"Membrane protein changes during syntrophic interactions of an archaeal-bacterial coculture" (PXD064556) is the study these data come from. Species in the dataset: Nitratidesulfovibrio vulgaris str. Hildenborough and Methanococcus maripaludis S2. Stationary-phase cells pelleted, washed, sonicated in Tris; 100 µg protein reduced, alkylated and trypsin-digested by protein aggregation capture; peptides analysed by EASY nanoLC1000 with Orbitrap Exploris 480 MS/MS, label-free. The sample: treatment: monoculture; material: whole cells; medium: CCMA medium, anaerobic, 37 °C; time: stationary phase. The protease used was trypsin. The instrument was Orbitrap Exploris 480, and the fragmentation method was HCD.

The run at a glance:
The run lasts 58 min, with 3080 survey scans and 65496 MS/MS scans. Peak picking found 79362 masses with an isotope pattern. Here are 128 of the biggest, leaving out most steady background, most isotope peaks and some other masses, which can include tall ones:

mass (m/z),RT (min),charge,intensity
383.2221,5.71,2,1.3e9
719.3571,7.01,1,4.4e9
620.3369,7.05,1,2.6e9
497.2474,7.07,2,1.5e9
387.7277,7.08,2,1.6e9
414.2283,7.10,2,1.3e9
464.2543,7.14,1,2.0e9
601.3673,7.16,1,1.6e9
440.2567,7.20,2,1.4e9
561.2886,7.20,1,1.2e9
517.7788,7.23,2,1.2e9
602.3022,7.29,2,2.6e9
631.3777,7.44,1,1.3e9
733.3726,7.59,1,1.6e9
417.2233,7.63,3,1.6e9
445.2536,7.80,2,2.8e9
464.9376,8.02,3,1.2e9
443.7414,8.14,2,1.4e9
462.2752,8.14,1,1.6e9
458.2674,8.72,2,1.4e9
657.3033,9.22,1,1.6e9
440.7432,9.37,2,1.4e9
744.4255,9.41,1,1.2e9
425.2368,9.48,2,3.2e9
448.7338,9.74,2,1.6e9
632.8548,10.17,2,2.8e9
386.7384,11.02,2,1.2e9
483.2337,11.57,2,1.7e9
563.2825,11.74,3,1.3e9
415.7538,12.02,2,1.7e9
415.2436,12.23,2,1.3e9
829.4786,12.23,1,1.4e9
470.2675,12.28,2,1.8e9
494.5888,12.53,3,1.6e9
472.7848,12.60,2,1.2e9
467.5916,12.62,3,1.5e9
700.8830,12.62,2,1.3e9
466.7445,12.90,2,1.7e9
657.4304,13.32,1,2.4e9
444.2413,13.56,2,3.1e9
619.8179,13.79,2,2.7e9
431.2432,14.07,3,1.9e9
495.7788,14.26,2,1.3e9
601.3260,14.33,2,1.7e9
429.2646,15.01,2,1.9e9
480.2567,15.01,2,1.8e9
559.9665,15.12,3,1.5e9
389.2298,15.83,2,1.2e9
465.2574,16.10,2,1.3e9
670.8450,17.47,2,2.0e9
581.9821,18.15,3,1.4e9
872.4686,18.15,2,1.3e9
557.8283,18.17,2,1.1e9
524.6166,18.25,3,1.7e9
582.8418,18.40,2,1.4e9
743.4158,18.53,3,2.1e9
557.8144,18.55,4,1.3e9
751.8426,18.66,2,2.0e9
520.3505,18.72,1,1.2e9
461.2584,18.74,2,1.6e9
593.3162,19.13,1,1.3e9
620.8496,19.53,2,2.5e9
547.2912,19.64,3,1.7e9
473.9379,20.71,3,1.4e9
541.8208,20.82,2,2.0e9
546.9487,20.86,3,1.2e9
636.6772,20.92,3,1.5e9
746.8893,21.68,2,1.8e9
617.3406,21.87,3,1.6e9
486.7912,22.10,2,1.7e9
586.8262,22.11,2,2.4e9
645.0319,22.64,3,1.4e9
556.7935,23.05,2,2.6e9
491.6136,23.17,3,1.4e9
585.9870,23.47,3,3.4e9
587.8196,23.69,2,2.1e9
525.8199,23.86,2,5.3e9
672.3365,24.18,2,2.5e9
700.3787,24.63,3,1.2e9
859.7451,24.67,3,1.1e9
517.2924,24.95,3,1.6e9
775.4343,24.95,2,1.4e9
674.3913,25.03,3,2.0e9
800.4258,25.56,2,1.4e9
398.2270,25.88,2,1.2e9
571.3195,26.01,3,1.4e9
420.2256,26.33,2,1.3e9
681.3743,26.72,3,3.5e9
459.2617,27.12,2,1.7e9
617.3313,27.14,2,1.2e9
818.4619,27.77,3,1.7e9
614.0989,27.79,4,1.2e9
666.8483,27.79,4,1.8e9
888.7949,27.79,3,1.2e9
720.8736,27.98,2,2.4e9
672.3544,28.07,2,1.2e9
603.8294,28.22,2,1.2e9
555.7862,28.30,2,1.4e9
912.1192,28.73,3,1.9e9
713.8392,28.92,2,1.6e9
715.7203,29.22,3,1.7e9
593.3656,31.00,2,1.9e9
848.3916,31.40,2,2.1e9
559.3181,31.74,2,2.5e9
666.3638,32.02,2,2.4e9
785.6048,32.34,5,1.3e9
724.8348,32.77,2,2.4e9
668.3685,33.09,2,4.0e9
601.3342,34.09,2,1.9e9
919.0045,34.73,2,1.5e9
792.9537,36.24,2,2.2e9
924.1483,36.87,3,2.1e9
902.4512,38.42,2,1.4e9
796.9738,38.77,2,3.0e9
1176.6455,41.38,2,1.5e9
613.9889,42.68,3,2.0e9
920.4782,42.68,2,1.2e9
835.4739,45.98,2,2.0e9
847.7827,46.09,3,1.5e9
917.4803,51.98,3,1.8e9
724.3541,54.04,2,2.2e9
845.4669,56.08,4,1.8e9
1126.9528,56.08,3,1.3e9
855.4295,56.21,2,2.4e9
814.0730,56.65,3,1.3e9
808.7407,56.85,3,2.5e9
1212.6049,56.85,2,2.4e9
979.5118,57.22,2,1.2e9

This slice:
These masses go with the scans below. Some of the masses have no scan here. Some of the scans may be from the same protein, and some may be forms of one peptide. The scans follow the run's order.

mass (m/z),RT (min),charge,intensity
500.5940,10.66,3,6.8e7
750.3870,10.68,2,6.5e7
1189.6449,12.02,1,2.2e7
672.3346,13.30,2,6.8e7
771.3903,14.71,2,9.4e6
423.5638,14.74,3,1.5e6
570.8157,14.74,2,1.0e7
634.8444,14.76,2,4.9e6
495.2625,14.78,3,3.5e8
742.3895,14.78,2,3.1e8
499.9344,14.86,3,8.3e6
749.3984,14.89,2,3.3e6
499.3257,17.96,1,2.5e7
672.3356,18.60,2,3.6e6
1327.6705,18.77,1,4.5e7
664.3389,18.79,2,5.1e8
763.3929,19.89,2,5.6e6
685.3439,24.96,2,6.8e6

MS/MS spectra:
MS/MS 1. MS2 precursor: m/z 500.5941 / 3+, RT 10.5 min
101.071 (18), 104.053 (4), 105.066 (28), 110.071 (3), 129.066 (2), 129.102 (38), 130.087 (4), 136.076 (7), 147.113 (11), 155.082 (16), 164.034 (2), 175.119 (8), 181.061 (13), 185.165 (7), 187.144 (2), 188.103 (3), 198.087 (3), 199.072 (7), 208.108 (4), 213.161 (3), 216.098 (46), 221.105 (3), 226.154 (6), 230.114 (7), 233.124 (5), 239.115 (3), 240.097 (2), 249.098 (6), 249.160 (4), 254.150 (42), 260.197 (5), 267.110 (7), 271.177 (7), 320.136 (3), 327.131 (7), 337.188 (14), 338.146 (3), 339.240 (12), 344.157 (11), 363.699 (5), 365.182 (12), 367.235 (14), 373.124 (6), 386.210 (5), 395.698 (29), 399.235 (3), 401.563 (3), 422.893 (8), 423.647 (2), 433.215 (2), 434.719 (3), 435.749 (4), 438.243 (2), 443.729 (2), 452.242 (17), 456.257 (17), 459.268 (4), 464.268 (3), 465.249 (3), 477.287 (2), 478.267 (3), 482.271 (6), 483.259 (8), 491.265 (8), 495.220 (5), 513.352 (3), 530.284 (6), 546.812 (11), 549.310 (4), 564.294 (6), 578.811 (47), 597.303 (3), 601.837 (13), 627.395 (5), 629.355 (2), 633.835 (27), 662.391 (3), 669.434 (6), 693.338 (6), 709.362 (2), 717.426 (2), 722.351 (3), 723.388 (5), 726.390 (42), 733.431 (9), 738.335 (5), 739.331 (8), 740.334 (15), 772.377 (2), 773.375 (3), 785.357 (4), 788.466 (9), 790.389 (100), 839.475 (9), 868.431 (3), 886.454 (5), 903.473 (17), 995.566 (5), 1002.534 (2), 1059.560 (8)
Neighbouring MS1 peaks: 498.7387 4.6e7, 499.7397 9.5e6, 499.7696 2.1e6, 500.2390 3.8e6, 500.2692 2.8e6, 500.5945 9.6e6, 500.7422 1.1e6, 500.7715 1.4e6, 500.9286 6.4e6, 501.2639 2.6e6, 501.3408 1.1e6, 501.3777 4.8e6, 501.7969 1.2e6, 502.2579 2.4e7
Call: SQQPGVLPENM(ox)KR - very strong
Source protein: Thermosome subunit (groL, A0A2L1CBG1)
Annotated peaks: y6 790.389, y10^2 578.811, b2 216.098, int PGV 254.150, y6-64 726.390, y6^2 395.698, y11-18^2 633.835, imm Q 101.071, y7 903.473, y7^2 452.242, int PGVL 367.235, y10-64^2 546.812, b3 344.157, y7-64 839.475, y9 1059.560, y1 175.119, b3-17 327.131, b2-17 199.072, y5 693.338, y4 564.294, y9^2 530.284, y7-17 886.454, y9-64 995.566, y6-64^2 363.699, y10^3 386.210, imm M 104.053, a2 188.103, b2-18 198.087, b6 597.303, y7-17^2 443.729, y6-18 772.377, y8 1002.534

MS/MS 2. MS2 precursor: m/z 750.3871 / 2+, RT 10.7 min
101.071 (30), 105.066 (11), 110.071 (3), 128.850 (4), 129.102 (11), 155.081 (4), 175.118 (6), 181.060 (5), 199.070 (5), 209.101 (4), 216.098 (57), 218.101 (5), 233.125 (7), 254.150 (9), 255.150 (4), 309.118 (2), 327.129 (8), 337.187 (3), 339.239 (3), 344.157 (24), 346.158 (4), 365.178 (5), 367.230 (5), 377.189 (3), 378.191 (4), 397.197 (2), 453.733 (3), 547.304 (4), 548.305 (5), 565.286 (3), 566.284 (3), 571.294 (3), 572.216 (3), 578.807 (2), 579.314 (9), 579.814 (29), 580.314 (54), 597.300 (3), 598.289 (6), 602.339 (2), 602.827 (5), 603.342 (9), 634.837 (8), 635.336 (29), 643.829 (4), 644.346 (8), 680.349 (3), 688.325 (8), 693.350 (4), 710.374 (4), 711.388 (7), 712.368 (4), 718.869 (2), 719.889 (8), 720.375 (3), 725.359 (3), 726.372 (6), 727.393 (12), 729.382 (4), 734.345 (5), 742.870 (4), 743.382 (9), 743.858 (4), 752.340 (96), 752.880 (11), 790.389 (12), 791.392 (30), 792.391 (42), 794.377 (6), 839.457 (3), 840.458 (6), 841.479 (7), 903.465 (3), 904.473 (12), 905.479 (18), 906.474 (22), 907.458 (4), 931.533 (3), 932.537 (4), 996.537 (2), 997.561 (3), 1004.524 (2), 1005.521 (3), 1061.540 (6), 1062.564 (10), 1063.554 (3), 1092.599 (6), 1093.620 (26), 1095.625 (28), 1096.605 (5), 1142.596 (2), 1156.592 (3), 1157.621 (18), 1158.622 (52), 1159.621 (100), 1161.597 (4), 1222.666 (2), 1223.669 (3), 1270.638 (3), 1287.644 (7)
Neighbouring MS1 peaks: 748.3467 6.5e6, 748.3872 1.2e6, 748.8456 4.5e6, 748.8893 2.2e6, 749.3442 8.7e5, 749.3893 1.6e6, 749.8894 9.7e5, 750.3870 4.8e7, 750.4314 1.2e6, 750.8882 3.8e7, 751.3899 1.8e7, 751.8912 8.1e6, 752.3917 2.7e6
The same neutral mass as scan 1, in a different charge state and at about the same time. Shared peaks include scan 1's b2, b3, b6, y1, y6, y7 and y10^2.
Call: SQQPGVLPENM(ox)KR - strong
Source protein: Thermosome subunit (groL, A0A2L1CBG1)
Annotated peaks: b2 216.098, imm Q 101.071, b3 344.157, y6 790.389, b3-17 327.129, y1 175.118, b2-17 199.070, b7 710.374, b7-17 693.350, y10 1156.592, y7 903.465, b6 597.300, y10^2 578.807

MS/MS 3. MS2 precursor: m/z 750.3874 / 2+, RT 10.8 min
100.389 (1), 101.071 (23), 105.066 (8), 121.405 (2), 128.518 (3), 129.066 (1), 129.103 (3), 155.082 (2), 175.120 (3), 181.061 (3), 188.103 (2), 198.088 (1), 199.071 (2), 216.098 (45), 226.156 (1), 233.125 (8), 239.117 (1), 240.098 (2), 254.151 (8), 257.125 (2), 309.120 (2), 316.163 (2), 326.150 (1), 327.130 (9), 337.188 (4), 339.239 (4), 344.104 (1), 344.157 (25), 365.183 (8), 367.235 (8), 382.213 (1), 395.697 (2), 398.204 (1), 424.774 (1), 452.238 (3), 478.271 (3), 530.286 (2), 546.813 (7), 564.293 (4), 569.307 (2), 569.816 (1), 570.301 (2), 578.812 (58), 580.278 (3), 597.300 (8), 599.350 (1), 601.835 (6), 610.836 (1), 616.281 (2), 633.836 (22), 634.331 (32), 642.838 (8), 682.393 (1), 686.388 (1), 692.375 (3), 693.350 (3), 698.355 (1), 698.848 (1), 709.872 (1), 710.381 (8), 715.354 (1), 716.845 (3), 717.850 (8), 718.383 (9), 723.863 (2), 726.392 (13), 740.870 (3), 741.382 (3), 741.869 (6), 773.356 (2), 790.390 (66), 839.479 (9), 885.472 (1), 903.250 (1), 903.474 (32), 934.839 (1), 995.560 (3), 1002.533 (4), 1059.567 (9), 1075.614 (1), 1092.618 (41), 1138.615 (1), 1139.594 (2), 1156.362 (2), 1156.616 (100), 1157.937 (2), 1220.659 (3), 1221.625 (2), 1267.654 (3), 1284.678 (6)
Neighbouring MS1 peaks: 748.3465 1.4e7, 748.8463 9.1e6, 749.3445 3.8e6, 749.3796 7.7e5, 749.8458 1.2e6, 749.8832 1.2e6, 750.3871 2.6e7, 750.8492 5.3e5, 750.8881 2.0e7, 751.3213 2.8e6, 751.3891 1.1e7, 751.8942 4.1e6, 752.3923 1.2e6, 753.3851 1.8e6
Same neutral mass as scan 1, at another charge and at about the same time. Shared peaks include scan 1's y6, y6^2, y7, y7^2, y8, y9, y9^2 and y10^2.
Call: SQQPGVLPENM(ox)KR - very strong
Source protein: Thermosome subunit (groL, A0A2L1CBG1)
Annotated peaks: y10 1156.616, y6 790.390, y10^2 578.812, b2 216.098, y10-64 1092.618, y7 903.474, y11-17^2 634.331, b3 344.157, imm Q 101.071, y11-18^2 633.836, y6-64 726.392, y9 1059.567, p-64^2 718.383, b3-17 327.130, y7-64 839.479, y11^2 642.838, int PGVL 367.235, b6 597.300, b7 710.381, int PGV 254.151, y10-64^2 546.813, p-17^2 741.869, y11 1284.678, y4 564.293, y8 1002.533, y1 175.120, b7-18 692.375, y7^2 452.238, y11-17 1267.654, p-18^2 741.382, b6-17 580.278, y9-64 995.560, b2-17 199.071, int QQ 257.125, y10-17 1139.594, y9^2 530.286, a3 316.163, a6 569.307, a2 188.103, y6-17 773.356, int PG 155.082, y10-17^2 570.301, y6^2 395.697, int PENM(ox)K 616.281, y12-17^2 698.355, b3-18 326.150, y10-18 1138.615, a7 682.393, b2-18 198.088

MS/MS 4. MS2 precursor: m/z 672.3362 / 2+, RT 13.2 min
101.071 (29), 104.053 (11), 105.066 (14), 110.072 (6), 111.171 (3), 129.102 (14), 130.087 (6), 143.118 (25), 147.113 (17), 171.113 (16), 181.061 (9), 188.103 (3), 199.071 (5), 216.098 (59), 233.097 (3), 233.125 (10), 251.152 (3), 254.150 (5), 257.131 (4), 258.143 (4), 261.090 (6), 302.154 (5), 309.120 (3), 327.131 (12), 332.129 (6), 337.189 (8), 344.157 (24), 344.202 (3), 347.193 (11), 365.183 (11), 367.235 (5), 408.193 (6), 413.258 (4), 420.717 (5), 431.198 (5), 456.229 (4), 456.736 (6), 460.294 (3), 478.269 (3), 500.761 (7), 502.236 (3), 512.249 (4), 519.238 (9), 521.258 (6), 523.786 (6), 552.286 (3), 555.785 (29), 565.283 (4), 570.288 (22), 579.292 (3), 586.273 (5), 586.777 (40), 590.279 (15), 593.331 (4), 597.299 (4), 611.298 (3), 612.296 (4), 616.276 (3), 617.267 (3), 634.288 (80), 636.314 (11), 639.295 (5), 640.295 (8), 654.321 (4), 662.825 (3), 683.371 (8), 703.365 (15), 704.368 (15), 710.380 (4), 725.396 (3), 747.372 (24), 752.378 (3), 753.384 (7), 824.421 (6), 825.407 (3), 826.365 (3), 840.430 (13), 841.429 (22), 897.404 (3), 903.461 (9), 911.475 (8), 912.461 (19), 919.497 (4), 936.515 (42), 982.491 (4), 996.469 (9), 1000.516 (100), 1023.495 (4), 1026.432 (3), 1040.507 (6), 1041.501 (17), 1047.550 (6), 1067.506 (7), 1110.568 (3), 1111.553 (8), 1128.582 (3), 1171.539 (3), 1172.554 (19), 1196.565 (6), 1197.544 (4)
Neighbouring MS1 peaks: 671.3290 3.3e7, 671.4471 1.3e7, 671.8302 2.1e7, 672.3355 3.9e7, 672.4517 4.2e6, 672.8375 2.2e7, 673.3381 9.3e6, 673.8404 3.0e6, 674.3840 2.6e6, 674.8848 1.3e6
Compared with scan 2, this peptide measures about 156.10 Da lighter. The peaks in common include that scan's b2, b3, b6 and b7. Moved by the same mass, divided by the ion's charge: that scan's y6 to 634.288 (y5 here), y7 to 747.372 (y6 here), y10^2 to 500.761 (y9^2 here).
Call: SQQPGVLPENM(ox)K - very strong
Source protein: Thermosome subunit (groL, A0A2L1CBG1)
Annotated peaks: y9 1000.516, y5 634.288, b2 216.098, y9-64 936.515, imm Q 101.071, y10-18^2 555.785, y6 747.372, b3 344.157, y5-64 570.288, y1 147.113, y1-18 129.102, b3-17 327.131, y6-18^2 365.183, imm M 104.053, y8 903.461, y6-64 683.371, y10-17 1111.553, y9^2 500.761, y3 408.193, y1-17 130.087, b2-17 199.071, int PGVL 367.235, int PGV 254.150, int PGVLPE 593.331, b7 710.380, b6 597.299, y5-17 617.267, b6-18 579.292, y10 1128.582, y5-18 616.276, y10-18 1110.568, a2 188.103
Probably mixed in: AVMEAHLAGDAEK (2+, m/z 671.33): b2 171.113, b3 302.154, y3 347.193, b4 431.198, b5 502.236, y6 590.279, b6 639.295, y7 703.365, b7 752.378, y10 1040.507, y11 1171.539

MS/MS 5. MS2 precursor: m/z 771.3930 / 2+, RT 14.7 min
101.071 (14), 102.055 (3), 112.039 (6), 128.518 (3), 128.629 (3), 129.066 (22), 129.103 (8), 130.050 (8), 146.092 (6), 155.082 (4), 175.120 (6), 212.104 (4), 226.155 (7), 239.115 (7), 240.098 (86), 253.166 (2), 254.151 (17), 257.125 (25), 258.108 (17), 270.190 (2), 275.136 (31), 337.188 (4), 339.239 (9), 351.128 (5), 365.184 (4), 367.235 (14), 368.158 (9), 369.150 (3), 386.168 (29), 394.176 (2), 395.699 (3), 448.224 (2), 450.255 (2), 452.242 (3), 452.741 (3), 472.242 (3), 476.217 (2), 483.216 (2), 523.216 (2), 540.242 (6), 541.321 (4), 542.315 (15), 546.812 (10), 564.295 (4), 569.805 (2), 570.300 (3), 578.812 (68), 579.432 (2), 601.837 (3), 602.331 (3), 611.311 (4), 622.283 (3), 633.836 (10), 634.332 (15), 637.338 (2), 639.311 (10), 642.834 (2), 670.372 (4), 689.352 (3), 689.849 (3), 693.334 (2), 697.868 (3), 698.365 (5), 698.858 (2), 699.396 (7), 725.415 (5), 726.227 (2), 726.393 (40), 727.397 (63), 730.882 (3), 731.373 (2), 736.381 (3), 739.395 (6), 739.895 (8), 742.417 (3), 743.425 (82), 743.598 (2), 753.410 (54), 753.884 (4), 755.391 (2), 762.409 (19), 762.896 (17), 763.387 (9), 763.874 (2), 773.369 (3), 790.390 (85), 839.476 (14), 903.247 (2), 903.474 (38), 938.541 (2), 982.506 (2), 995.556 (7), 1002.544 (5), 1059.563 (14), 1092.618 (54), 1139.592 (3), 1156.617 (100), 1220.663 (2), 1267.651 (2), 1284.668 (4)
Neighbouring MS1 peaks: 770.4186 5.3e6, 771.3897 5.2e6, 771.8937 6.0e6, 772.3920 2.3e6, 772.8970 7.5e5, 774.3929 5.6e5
Against scan 1, this peptide measures about 42.01 Da heavier. The peaks in common include that scan's y5, y6, y6^2, y7, y7^2, y8, y9 and y10^2. Moved by the same mass: that scan's b2 to 258.108, b3 to 386.168, b6 to 639.311.
Call: (ac)-SQQPGVLPENM(ox)KR - very strong
Source protein: Thermosome subunit (groL, A0A2L1CBG1)
Annotated peaks: y10 1156.617, b2-18 240.098, y6 790.390, y10^2 578.812, y10-64 1092.618, y6-64 726.393, y7 903.474, b3 386.168, int QQ 257.125, b2 258.108, int PGV 254.151, y11-17^2 634.332, y7-64 839.476, imm Q 101.071, y9 1059.563, int PGVL 367.235, y10-64^2 546.812, b6 639.311, y11-18^2 633.836, b3-18 368.158, p-64^2 iso1 739.895, b1 130.050, b5 540.242, y1 175.120, p-64^2 739.395, y8 1002.544, y12-17^2 698.365, int PG 155.082, y4 564.295, y11 1284.668, y6-17 773.369, y10-17 1139.592, y7^2 iso1 452.741, b6-17 622.283, y7^2 452.242, y6^2 395.699, a1 102.055, y10-17^2 570.300, y12-18^2 697.868, y11^2 642.834, y10-18^2 569.805, y11-17 1267.651, b4 483.216, b5-17 523.216, y5 693.334, y8-64 938.541, y3 450.255

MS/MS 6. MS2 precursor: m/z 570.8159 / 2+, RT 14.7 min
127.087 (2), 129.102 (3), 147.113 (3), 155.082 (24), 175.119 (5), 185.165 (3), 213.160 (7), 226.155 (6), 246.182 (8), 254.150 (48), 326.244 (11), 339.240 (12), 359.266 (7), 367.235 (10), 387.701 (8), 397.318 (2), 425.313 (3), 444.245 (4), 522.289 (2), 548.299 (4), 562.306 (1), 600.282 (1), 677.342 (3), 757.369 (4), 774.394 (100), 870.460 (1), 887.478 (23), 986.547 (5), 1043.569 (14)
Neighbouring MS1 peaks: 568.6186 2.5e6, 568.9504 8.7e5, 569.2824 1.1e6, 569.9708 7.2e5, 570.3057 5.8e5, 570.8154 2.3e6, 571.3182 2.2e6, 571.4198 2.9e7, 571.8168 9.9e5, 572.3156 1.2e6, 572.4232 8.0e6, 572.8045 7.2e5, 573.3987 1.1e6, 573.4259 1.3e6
Call: PGVLPENMKR - very strong
Source protein: Thermosome subunit (groL, A0A2L1CBG1)
Annotated peaks: y6 774.394, b3 254.150, b2 155.082, y7 887.478, y9 1043.569, a4 339.240, b4 367.235, y6^2 387.701, int VL 213.160, a3 226.155, y8 986.547, y1 175.119, y4 548.299, y7^2 444.245, y6-17 757.369, y5 677.342, int VL-28 185.165, y9^2 522.289, a2 127.087, int PENMK 600.282, y7-17 870.460, p-17^2 562.306

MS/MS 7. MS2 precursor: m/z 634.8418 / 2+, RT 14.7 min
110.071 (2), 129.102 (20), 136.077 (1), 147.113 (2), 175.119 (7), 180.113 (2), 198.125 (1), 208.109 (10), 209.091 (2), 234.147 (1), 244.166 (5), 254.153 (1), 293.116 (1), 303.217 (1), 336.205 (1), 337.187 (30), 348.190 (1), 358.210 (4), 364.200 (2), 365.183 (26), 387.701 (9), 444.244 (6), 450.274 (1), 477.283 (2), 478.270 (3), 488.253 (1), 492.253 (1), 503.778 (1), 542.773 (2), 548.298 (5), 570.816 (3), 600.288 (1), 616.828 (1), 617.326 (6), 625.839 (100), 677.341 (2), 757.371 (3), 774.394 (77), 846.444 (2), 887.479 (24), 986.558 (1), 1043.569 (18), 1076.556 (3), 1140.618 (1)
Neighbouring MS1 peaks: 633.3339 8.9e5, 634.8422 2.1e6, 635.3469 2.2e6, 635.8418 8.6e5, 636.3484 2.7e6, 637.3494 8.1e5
Compared with scan 6, this peptide measures about 128.05 Da heavier. The two peak together, so the shorter may have broken off the longer in the ion source. The peaks in common include scan 6's y1, y4, y5, y6, y6^2, y7, y7^2 and y9.
Call: QPGVLPENMKR - very strong
Source protein: Thermosome subunit (groL, A0A2L1CBG1)
Annotated peaks: p-18^2 625.839, y6 774.394, b4-17 365.183, y7 887.479, y9 1043.569, b2-18 208.109, y6^2 387.701, y1 175.119, y7^2 444.244, y4 548.298, b5-17 478.270, y10^2 570.816, y6-17 757.371, b10-18 1076.556, b2-17 209.091, b5-18 477.283, b4-18 364.200, y5 677.341, y10 1140.618, int PGV 254.153, a2 198.125, y2 303.217

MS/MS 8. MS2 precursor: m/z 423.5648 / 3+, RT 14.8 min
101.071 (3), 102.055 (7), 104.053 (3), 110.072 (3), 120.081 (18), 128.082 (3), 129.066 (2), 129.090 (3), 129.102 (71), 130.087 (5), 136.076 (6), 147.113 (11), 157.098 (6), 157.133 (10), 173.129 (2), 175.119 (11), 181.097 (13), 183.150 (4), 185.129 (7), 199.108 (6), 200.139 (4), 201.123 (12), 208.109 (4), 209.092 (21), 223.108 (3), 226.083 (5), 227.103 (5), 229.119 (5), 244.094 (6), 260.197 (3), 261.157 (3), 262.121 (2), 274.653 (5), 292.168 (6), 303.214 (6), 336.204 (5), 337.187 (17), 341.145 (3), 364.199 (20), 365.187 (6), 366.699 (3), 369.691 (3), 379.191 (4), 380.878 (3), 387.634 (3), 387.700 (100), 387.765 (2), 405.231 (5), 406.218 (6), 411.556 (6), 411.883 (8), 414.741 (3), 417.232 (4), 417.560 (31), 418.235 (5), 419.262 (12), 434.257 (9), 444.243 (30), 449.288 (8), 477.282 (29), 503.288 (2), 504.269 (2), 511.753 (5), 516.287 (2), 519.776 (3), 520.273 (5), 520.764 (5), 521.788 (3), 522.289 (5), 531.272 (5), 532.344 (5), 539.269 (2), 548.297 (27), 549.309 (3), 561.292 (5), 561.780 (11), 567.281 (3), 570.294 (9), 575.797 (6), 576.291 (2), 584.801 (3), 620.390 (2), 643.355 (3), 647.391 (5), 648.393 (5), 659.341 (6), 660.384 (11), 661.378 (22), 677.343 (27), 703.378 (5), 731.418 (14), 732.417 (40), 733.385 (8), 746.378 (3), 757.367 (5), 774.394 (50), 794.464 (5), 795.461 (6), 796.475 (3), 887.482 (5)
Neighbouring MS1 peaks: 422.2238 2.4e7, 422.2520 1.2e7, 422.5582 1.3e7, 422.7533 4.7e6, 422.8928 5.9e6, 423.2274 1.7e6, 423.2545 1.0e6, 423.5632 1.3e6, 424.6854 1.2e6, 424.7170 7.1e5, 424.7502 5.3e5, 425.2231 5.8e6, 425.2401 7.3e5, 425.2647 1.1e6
The same neutral mass as scan 7, at another charge and at about the same time. Recurring here: that scan's y1, y2, y4, y5, y6, y6^2, y7 and y7^2.
Call: QPGVLPENMKR - very strong
Source protein: Thermosome subunit (groL, A0A2L1CBG1)
Annotated peaks: y6^2 387.700, int GV-28 129.102, y6 774.394, p-18^3 417.560, y7^2 444.243, b5-18 477.282, y5 677.343, y4 548.297, b2-17 209.092, b4-18 364.199, y1 175.119, y3 434.257, imm E 102.055, int EN 244.094, b4-17 365.187, int GV 157.098, int PE-28 199.108, y2 303.214, b7-18 703.378, int PE 227.103, y4-17 531.272, y9^2 522.289, y4^2 274.653, y6-17 757.367, int EN-18 226.083, y7 887.482, b2-18 208.109, y6-17^2 379.191, y3-17 417.232, a1 101.071, y10^3 380.878, imm M 104.053, int PEN 341.145, b10-17^2 539.269

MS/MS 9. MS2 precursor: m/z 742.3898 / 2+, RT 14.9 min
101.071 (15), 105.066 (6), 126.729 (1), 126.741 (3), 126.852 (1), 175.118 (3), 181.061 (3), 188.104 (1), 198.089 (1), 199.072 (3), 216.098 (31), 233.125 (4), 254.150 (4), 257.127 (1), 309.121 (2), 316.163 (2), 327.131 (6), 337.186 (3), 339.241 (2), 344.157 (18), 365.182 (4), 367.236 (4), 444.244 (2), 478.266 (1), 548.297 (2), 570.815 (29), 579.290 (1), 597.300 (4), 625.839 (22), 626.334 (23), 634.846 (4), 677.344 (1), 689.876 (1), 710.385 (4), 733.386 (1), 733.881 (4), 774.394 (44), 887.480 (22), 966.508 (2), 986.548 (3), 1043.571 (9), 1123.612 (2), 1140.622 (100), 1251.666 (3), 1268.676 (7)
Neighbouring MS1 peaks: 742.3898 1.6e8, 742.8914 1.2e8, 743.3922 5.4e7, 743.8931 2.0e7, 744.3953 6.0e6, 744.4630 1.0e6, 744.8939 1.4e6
Compared with scan 2, this peptide measures about 15.99 Da lighter. Shared peaks include that scan's b2, b3, b6, b7 and y1. Moved by the same mass, divided by the ion's charge: that scan's y6 to 774.394, y7 to 887.480, y10 to 1140.622, y10^2 to 570.815.
Call: SQQPGVLPENMKR - very strong
Source protein: Thermosome subunit (groL, A0A2L1CBG1)
Annotated peaks: y10 1140.622, y6 774.394, b2 216.098, y10^2 570.815, y11-17^2 626.334, y7 887.480, y11-18^2 625.839, b3 344.157, imm Q 101.071, y9 1043.571, y11 1268.676, b3-17 327.131, int PGV 254.150, y11^2 634.846, p-17^2 733.881, b7 710.385, b6 597.300, int PGVL 367.236, b2-17 199.072, y11-17 1251.666, y8 986.548, y1 175.118, y4 548.297, a3 316.163, y7^2 444.244, b6-18 579.290, int QQ 257.127, b2-18 198.089, p-18^2 733.386, y5 677.344, a2 188.104

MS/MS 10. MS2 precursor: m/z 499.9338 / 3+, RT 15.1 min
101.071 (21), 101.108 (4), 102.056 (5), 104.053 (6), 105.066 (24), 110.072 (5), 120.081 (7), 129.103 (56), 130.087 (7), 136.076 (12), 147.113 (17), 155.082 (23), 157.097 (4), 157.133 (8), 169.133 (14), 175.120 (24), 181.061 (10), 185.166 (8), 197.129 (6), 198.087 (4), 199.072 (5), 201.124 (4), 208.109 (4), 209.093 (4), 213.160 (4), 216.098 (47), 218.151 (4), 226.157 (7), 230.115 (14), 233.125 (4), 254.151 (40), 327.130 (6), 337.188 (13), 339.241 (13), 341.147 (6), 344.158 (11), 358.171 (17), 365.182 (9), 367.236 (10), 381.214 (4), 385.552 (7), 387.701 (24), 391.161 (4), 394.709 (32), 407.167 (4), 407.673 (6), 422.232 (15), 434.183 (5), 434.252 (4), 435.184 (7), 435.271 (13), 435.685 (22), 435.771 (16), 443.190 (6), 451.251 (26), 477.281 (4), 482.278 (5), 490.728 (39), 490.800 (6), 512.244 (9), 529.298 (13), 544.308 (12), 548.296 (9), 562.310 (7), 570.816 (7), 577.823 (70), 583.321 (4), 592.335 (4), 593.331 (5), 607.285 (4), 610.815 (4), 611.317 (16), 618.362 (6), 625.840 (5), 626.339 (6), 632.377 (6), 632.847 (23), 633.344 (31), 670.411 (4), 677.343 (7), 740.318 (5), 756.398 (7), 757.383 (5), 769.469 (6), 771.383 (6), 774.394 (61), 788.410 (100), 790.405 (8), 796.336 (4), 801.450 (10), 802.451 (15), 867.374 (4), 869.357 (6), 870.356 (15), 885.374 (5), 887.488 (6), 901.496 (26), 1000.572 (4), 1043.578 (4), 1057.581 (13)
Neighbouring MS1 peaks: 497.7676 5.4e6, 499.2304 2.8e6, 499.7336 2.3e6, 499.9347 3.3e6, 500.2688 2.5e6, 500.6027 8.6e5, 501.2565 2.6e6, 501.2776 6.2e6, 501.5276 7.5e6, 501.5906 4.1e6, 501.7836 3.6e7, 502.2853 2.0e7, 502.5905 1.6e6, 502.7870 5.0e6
Compared with scan 9, the neutral mass is about 14.01 Da heavier. The peaks in common include scan 9's b2, b3, y1 and y4. Moved by the same mass, divided by the ion's charge: scan 9's y6 to 788.410, y7 to 901.496, y7^2 to 451.251, y8 to 1000.572, y9 to 1057.581.
Call: SQQPGVLPE(me)NMKR - weak; SQQPGVLPENMK(me)R - very weak
These differ only in where the modification sits.
Source protein: Thermosome subunit (groL, A0A2L1CBG1), if the peptide is right
Annotated peaks, assuming the first: y6 788.410, y10^2 577.823, b2 216.098, int PGV 254.151, y6^2 394.709, y11-17^2 633.344, y7^2 451.251, y7 901.496, y1 175.120, y11-18^2 632.847, imm Q 101.071, y9 1057.581, y9^2 529.298, b3 344.158, int PGVL 367.236, y4 548.296, b8-17 790.405, y10^3 385.552, imm M 104.053, y6-17 771.383, b3-17 327.130, b2-17 199.072, imm K 101.108, y8 1000.572, b2-18 198.087, y3 434.252

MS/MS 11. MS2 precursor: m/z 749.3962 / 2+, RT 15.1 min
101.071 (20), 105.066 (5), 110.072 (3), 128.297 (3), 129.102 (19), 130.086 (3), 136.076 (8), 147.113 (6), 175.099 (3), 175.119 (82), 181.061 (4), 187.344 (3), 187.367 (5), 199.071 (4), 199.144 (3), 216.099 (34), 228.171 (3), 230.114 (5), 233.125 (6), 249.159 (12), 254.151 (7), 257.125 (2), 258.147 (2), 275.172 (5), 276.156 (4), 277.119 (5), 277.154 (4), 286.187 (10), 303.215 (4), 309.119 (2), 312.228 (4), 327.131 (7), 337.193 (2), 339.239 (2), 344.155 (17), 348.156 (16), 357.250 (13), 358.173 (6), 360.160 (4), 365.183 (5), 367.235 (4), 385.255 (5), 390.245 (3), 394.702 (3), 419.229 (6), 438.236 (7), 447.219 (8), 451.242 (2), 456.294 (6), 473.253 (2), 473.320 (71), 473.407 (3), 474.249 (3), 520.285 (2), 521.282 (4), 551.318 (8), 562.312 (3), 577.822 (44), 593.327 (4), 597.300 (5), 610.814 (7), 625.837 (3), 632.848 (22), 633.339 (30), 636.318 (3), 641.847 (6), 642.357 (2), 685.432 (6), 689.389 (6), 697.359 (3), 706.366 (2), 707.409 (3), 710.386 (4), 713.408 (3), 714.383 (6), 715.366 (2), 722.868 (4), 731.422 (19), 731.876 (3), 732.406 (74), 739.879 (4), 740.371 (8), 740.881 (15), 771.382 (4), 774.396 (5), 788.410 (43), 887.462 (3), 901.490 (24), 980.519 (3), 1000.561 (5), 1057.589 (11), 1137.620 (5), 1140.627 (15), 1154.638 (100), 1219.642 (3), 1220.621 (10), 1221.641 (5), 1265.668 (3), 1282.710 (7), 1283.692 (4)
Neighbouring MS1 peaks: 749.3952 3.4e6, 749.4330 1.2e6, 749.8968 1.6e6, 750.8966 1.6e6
Call: SQQPGVLPE(me)NMKR - very weak; SQQPGVLPENMK(me)R - very weak
These differ only in where the modification sits.
Source protein: Thermosome subunit (groL, A0A2L1CBG1), if the peptide is right
Annotated peaks, assuming the first: y10 1154.638, y1 175.119, y10^2 577.822, y6 788.410, b2 216.099, y11-17^2 633.339, y7 901.490, y11-18^2 632.848, imm Q 101.071, b3 344.155, p-17^2 740.881, y9 1057.589, y2-17 286.187, int PGV 254.151, y11 1282.710, b3-17 327.131, y11^2 641.847, b6 597.300, y8 1000.561, y10-17 1137.620, y2 303.215, b2-17 199.071, y6-17 771.382, int PGVL 367.235, b7 710.386, y6^2 394.702, y12-17^2 697.359, y11-17 1265.668, y7^2 451.242, y9-18^2 520.285, int QQ 257.125

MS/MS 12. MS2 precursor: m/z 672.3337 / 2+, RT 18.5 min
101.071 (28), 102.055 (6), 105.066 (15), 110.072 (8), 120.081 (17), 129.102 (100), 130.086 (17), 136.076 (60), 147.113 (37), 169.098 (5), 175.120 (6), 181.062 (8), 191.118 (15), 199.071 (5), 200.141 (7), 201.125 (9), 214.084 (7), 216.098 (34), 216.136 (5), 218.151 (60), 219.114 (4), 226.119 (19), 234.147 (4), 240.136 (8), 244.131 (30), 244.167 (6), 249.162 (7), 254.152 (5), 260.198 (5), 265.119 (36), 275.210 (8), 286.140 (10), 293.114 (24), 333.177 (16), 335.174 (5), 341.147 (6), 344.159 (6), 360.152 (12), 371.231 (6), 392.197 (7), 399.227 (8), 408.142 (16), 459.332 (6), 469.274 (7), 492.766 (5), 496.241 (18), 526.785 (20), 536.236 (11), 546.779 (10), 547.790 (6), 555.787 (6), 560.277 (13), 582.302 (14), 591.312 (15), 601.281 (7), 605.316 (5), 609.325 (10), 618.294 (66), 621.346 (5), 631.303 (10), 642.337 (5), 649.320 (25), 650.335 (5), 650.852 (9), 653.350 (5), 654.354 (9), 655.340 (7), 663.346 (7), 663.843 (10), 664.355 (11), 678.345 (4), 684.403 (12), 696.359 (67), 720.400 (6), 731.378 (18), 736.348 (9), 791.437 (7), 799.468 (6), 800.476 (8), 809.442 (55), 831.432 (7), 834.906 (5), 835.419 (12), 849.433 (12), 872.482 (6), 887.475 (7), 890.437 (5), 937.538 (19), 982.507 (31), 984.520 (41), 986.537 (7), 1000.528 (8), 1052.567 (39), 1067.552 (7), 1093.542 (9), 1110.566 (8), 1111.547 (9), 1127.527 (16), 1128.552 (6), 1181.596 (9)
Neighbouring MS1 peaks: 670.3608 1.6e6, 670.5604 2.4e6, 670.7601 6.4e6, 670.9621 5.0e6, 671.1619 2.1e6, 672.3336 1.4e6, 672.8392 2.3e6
Call: none found

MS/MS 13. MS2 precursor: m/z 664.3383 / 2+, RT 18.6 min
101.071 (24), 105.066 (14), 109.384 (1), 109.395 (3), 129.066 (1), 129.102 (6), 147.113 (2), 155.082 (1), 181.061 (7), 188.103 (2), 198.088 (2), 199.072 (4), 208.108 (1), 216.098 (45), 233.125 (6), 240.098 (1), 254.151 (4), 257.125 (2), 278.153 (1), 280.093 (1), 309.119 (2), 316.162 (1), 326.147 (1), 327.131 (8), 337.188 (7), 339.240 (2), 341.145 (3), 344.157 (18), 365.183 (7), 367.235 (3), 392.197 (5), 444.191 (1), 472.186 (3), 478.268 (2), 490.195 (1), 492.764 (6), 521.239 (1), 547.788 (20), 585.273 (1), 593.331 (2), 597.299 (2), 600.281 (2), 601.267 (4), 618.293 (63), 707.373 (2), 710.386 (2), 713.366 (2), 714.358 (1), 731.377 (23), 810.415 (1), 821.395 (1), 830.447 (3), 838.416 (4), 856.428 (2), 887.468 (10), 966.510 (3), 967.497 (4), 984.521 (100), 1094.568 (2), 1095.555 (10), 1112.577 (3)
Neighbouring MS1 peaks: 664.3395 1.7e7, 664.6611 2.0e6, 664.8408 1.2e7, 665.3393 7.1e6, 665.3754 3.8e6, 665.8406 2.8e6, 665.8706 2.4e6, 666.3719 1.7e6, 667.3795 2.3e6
Relative to scan 4, this peptide measures about 16.00 Da lighter. The peaks in common include that scan's b2, b3, b6, b7 and y1. Moved by the same mass: scan 4's y3 to 392.197, y5 to 618.293, y6 to 731.377, y8 to 887.468, y9 to 984.521.
Call: SQQPGVLPENMK - very strong
Source protein: Thermosome subunit (groL, A0A2L1CBG1)
Annotated peaks: y9 984.521, y5 618.293, b2 216.098, imm Q 101.071, y6 731.377, y10-18^2 547.788, b3 344.157, y8 887.468, y10-17 1095.555, b3-17 327.131, y1-18 129.102, y9^2 492.764, y3 392.197, b2-17 199.072, y9-17 967.497, int PGV 254.151, y5-17 601.267, int PEN 341.145, int PGVL 367.235, y10 1112.577, y7 830.447, int PENM 472.186, y9-18 966.510, a2 188.103, int PGVLPE 593.331, y10-18 1094.568, int QQ 257.125, b6 597.299, y1 147.113, b2-18 198.088, y5-18 600.281, b7 710.386, y6-18 713.366, int PG 155.082, y2 278.153, y4 521.239, y6-17 714.358, a3 316.162, b3-18 326.147

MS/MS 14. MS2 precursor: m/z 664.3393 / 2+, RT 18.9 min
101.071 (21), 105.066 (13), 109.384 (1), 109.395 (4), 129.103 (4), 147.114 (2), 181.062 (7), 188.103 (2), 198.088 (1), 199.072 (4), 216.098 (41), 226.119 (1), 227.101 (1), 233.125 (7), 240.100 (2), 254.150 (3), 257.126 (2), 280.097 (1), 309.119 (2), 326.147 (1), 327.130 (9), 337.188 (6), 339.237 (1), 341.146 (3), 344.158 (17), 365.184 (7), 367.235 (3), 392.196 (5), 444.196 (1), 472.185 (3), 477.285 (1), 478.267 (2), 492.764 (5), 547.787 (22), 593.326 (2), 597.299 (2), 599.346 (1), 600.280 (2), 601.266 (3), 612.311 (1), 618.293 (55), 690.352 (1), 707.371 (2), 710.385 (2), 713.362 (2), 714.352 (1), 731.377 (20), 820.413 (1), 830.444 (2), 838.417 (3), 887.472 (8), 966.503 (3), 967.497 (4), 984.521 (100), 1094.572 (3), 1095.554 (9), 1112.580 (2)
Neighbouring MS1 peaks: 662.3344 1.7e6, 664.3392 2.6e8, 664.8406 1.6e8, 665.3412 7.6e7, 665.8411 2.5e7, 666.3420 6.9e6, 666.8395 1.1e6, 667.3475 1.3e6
Same precursor as scan 13 and at about the same time. The peaks in common include scan 13's y3, y5, y6, y7, y8, y9, y9^2 and y10.
Call: SQQPGVLPENMK - very strong
Source protein: Thermosome subunit (groL, A0A2L1CBG1)
Annotated peaks: y9 984.521, y5 618.293, b2 216.098, y10-18^2 547.787, imm Q 101.071, y6 731.377, b3 344.158, y10-17 1095.554, b3-17 327.130, y8 887.472, y9^2 492.764, y3 392.196, b2-17 199.072, y1-18 129.103, y9-17 967.497, int PENM 472.185, int PGVL 367.235, y10-18 1094.572, y5-17 601.266, int PEN 341.146, int PGV 254.150, y9-18 966.503, y10 1112.580, a2 188.103, y6-18 713.362, int PGVLPE 593.326, y5-18 600.280, y1 147.114, b7 710.385, y7 830.444, b6 597.299, int QQ 257.126, y6-17 714.352, b3-18 326.147, y11-17^2 612.311, int QP 226.119, b2-18 198.088

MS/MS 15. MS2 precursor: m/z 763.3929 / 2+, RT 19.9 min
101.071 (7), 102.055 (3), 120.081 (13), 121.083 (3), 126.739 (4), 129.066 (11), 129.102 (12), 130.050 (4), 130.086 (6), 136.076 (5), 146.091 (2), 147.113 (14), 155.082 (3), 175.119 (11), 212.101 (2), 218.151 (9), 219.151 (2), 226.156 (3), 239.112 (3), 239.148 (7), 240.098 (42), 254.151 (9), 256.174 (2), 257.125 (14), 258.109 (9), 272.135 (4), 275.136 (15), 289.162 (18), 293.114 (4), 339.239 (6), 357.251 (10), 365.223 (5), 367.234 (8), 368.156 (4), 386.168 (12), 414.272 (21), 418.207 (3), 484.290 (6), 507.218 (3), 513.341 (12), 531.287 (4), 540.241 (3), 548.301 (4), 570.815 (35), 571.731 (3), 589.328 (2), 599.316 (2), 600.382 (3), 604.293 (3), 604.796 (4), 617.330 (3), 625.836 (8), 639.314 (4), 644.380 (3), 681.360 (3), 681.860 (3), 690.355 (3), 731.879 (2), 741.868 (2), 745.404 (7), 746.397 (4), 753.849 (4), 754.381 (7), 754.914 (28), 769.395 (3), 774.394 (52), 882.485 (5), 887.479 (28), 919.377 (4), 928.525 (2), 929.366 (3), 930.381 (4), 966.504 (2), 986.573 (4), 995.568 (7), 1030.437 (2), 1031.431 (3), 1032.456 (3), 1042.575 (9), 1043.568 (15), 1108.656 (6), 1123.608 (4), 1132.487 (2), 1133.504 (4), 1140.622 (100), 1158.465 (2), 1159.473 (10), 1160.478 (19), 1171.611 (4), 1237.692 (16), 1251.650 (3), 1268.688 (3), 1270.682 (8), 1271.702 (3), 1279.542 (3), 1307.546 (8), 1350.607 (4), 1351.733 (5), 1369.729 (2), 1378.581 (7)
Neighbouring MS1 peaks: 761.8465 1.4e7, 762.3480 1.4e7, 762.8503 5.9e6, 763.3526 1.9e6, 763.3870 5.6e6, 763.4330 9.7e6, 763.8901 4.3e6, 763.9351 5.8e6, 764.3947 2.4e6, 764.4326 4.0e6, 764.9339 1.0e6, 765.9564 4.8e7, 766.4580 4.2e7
Relative to scan 5, the neutral mass is about 16.00 Da lighter. Shared peaks include scan 5's b1, b2, b3, b5, b6 and y1. Shifted by that mass: that scan's y4 to 548.301, y6 to 774.394, y7 to 887.479, y9 to 1043.568, y10 to 1140.622.
Call: (ac)-SQQPGVLPENMKR - very strong
Source protein: Thermosome subunit (groL, A0A2L1CBG1)
Annotated peaks: y10 1140.622, y6 774.394, b2-18 240.098, y10^2 570.815, y7 887.479, y9 1043.568, int QQ 257.125, b3 386.168, y1 175.119, int PGV 254.151, b2 258.109, y11-18^2 625.836, int PGVL 367.234, imm Q 101.071, b3-18 368.156, y4 548.301, b6 639.314, b1 130.050, a1 102.055, y12-17^2 690.355, b5 540.241, y11 1268.688, y11-17 1251.650, int PG 155.082
Probably mixed in: VRVENGNLIIENR (2+, m/z 763.44): y2 289.162, y3 418.207, b4 484.290, y4 531.287, b7 769.395, b8 882.485, y8 928.525, b9 995.568, b10 1108.656, y10 1171.611, b11 1237.692, y11 1270.682, b12 1351.733

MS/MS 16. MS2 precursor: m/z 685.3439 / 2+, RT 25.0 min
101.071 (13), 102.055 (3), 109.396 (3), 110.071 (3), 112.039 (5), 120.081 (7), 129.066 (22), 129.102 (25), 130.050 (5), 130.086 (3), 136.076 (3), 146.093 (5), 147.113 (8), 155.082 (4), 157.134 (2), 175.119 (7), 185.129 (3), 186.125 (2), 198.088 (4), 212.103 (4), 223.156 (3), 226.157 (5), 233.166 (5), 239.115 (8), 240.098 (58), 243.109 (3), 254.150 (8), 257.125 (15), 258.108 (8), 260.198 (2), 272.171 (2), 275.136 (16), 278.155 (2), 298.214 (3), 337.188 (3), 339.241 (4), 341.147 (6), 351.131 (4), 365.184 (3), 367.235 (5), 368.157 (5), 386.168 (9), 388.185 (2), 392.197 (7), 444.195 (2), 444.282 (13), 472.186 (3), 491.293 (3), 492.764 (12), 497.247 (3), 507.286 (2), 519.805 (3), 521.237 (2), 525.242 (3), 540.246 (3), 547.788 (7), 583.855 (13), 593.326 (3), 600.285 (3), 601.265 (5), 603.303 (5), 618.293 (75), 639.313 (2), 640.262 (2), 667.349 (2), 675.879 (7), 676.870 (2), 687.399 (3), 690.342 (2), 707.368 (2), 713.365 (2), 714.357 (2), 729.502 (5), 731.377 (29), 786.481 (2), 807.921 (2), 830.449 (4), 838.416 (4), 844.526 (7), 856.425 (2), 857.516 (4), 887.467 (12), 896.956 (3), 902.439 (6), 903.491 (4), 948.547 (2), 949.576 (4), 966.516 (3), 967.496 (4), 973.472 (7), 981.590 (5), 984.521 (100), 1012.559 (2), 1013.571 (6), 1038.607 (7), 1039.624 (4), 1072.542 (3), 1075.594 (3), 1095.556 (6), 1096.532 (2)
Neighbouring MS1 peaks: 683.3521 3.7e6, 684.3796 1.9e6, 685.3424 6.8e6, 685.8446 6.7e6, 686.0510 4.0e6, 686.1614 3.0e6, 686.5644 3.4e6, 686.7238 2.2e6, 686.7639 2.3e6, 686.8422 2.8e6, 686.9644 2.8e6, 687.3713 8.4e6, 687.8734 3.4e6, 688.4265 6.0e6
Compared with scan 14, this peptide measures about 42.01 Da heavier. The peaks in common include that scan's y1, y3, y5, y6, y7, y8, y9 and y9^2. Moved by the same mass: scan 14's b2 to 258.108, b3 to 386.168, b6 to 639.313.
Call: (ac)-SQQPGVLPENMK - very strong
Source protein: Thermosome subunit (groL, A0A2L1CBG1)
Annotated peaks: y9 984.521, y5 618.293, b2-18 240.098, y6 731.377, y1-18 129.102, int QQ 257.125, imm Q 101.071, y8 887.467, y9^2 492.764, b3 386.168, int PGV 254.150, b2 258.108, y1 147.113, y10-18^2 547.788, y3 392.197, y10-17 1095.556, int PEN 341.147, b1 130.050, int PGVL 367.235, b3-18 368.157, y5-17 601.265, y9-17 967.496, y7 830.449, int PG 155.082, int PENM 472.186, a1 102.055, y9-18 966.516, y1-17 130.086, b5 540.246, y5-18 600.285, y4 521.237, y6-18 713.365, y2 278.155, y6-17 714.357, b6 639.313

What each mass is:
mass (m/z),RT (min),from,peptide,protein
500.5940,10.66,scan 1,SQQPGVLPENM(ox)KR,groL
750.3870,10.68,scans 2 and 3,SQQPGVLPENM(ox)KR,groL
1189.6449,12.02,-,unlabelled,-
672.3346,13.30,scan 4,SQQPGVLPENM(ox)K,groL
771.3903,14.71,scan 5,(ac)-SQQPGVLPENM(ox)KR,groL
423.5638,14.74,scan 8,QPGVLPENMKR,groL
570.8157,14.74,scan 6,PGVLPENMKR,groL
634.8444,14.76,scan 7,QPGVLPENMKR,groL
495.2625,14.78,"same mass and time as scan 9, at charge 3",SQQPGVLPENMKR,groL
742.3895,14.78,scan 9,SQQPGVLPENMKR,groL
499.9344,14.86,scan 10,SQQPGVLPE(me)NMKR (uncertain),"groL, if the peptide is right"
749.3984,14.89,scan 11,SQQPGVLPE(me)NMKR (only a guess),"groL, if the peptide is right"
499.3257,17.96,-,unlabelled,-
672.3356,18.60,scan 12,unlabelled,-
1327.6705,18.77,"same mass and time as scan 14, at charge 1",SQQPGVLPENMK,groL
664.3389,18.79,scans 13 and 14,SQQPGVLPENMK,groL
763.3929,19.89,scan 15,(ac)-SQQPGVLPENMKR,groL
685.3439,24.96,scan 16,(ac)-SQQPGVLPENMK,groL

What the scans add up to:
- Scans 1, 2, 3, 4, 5, 6, 7, 8, 9, 13, 14, 15 and 16: 4 peptides of Thermosome subunit (groL, A0A2L1CBG1). These scans cover residues 2-14 of its 543 residues. Scans 10 and 11 may belong here too.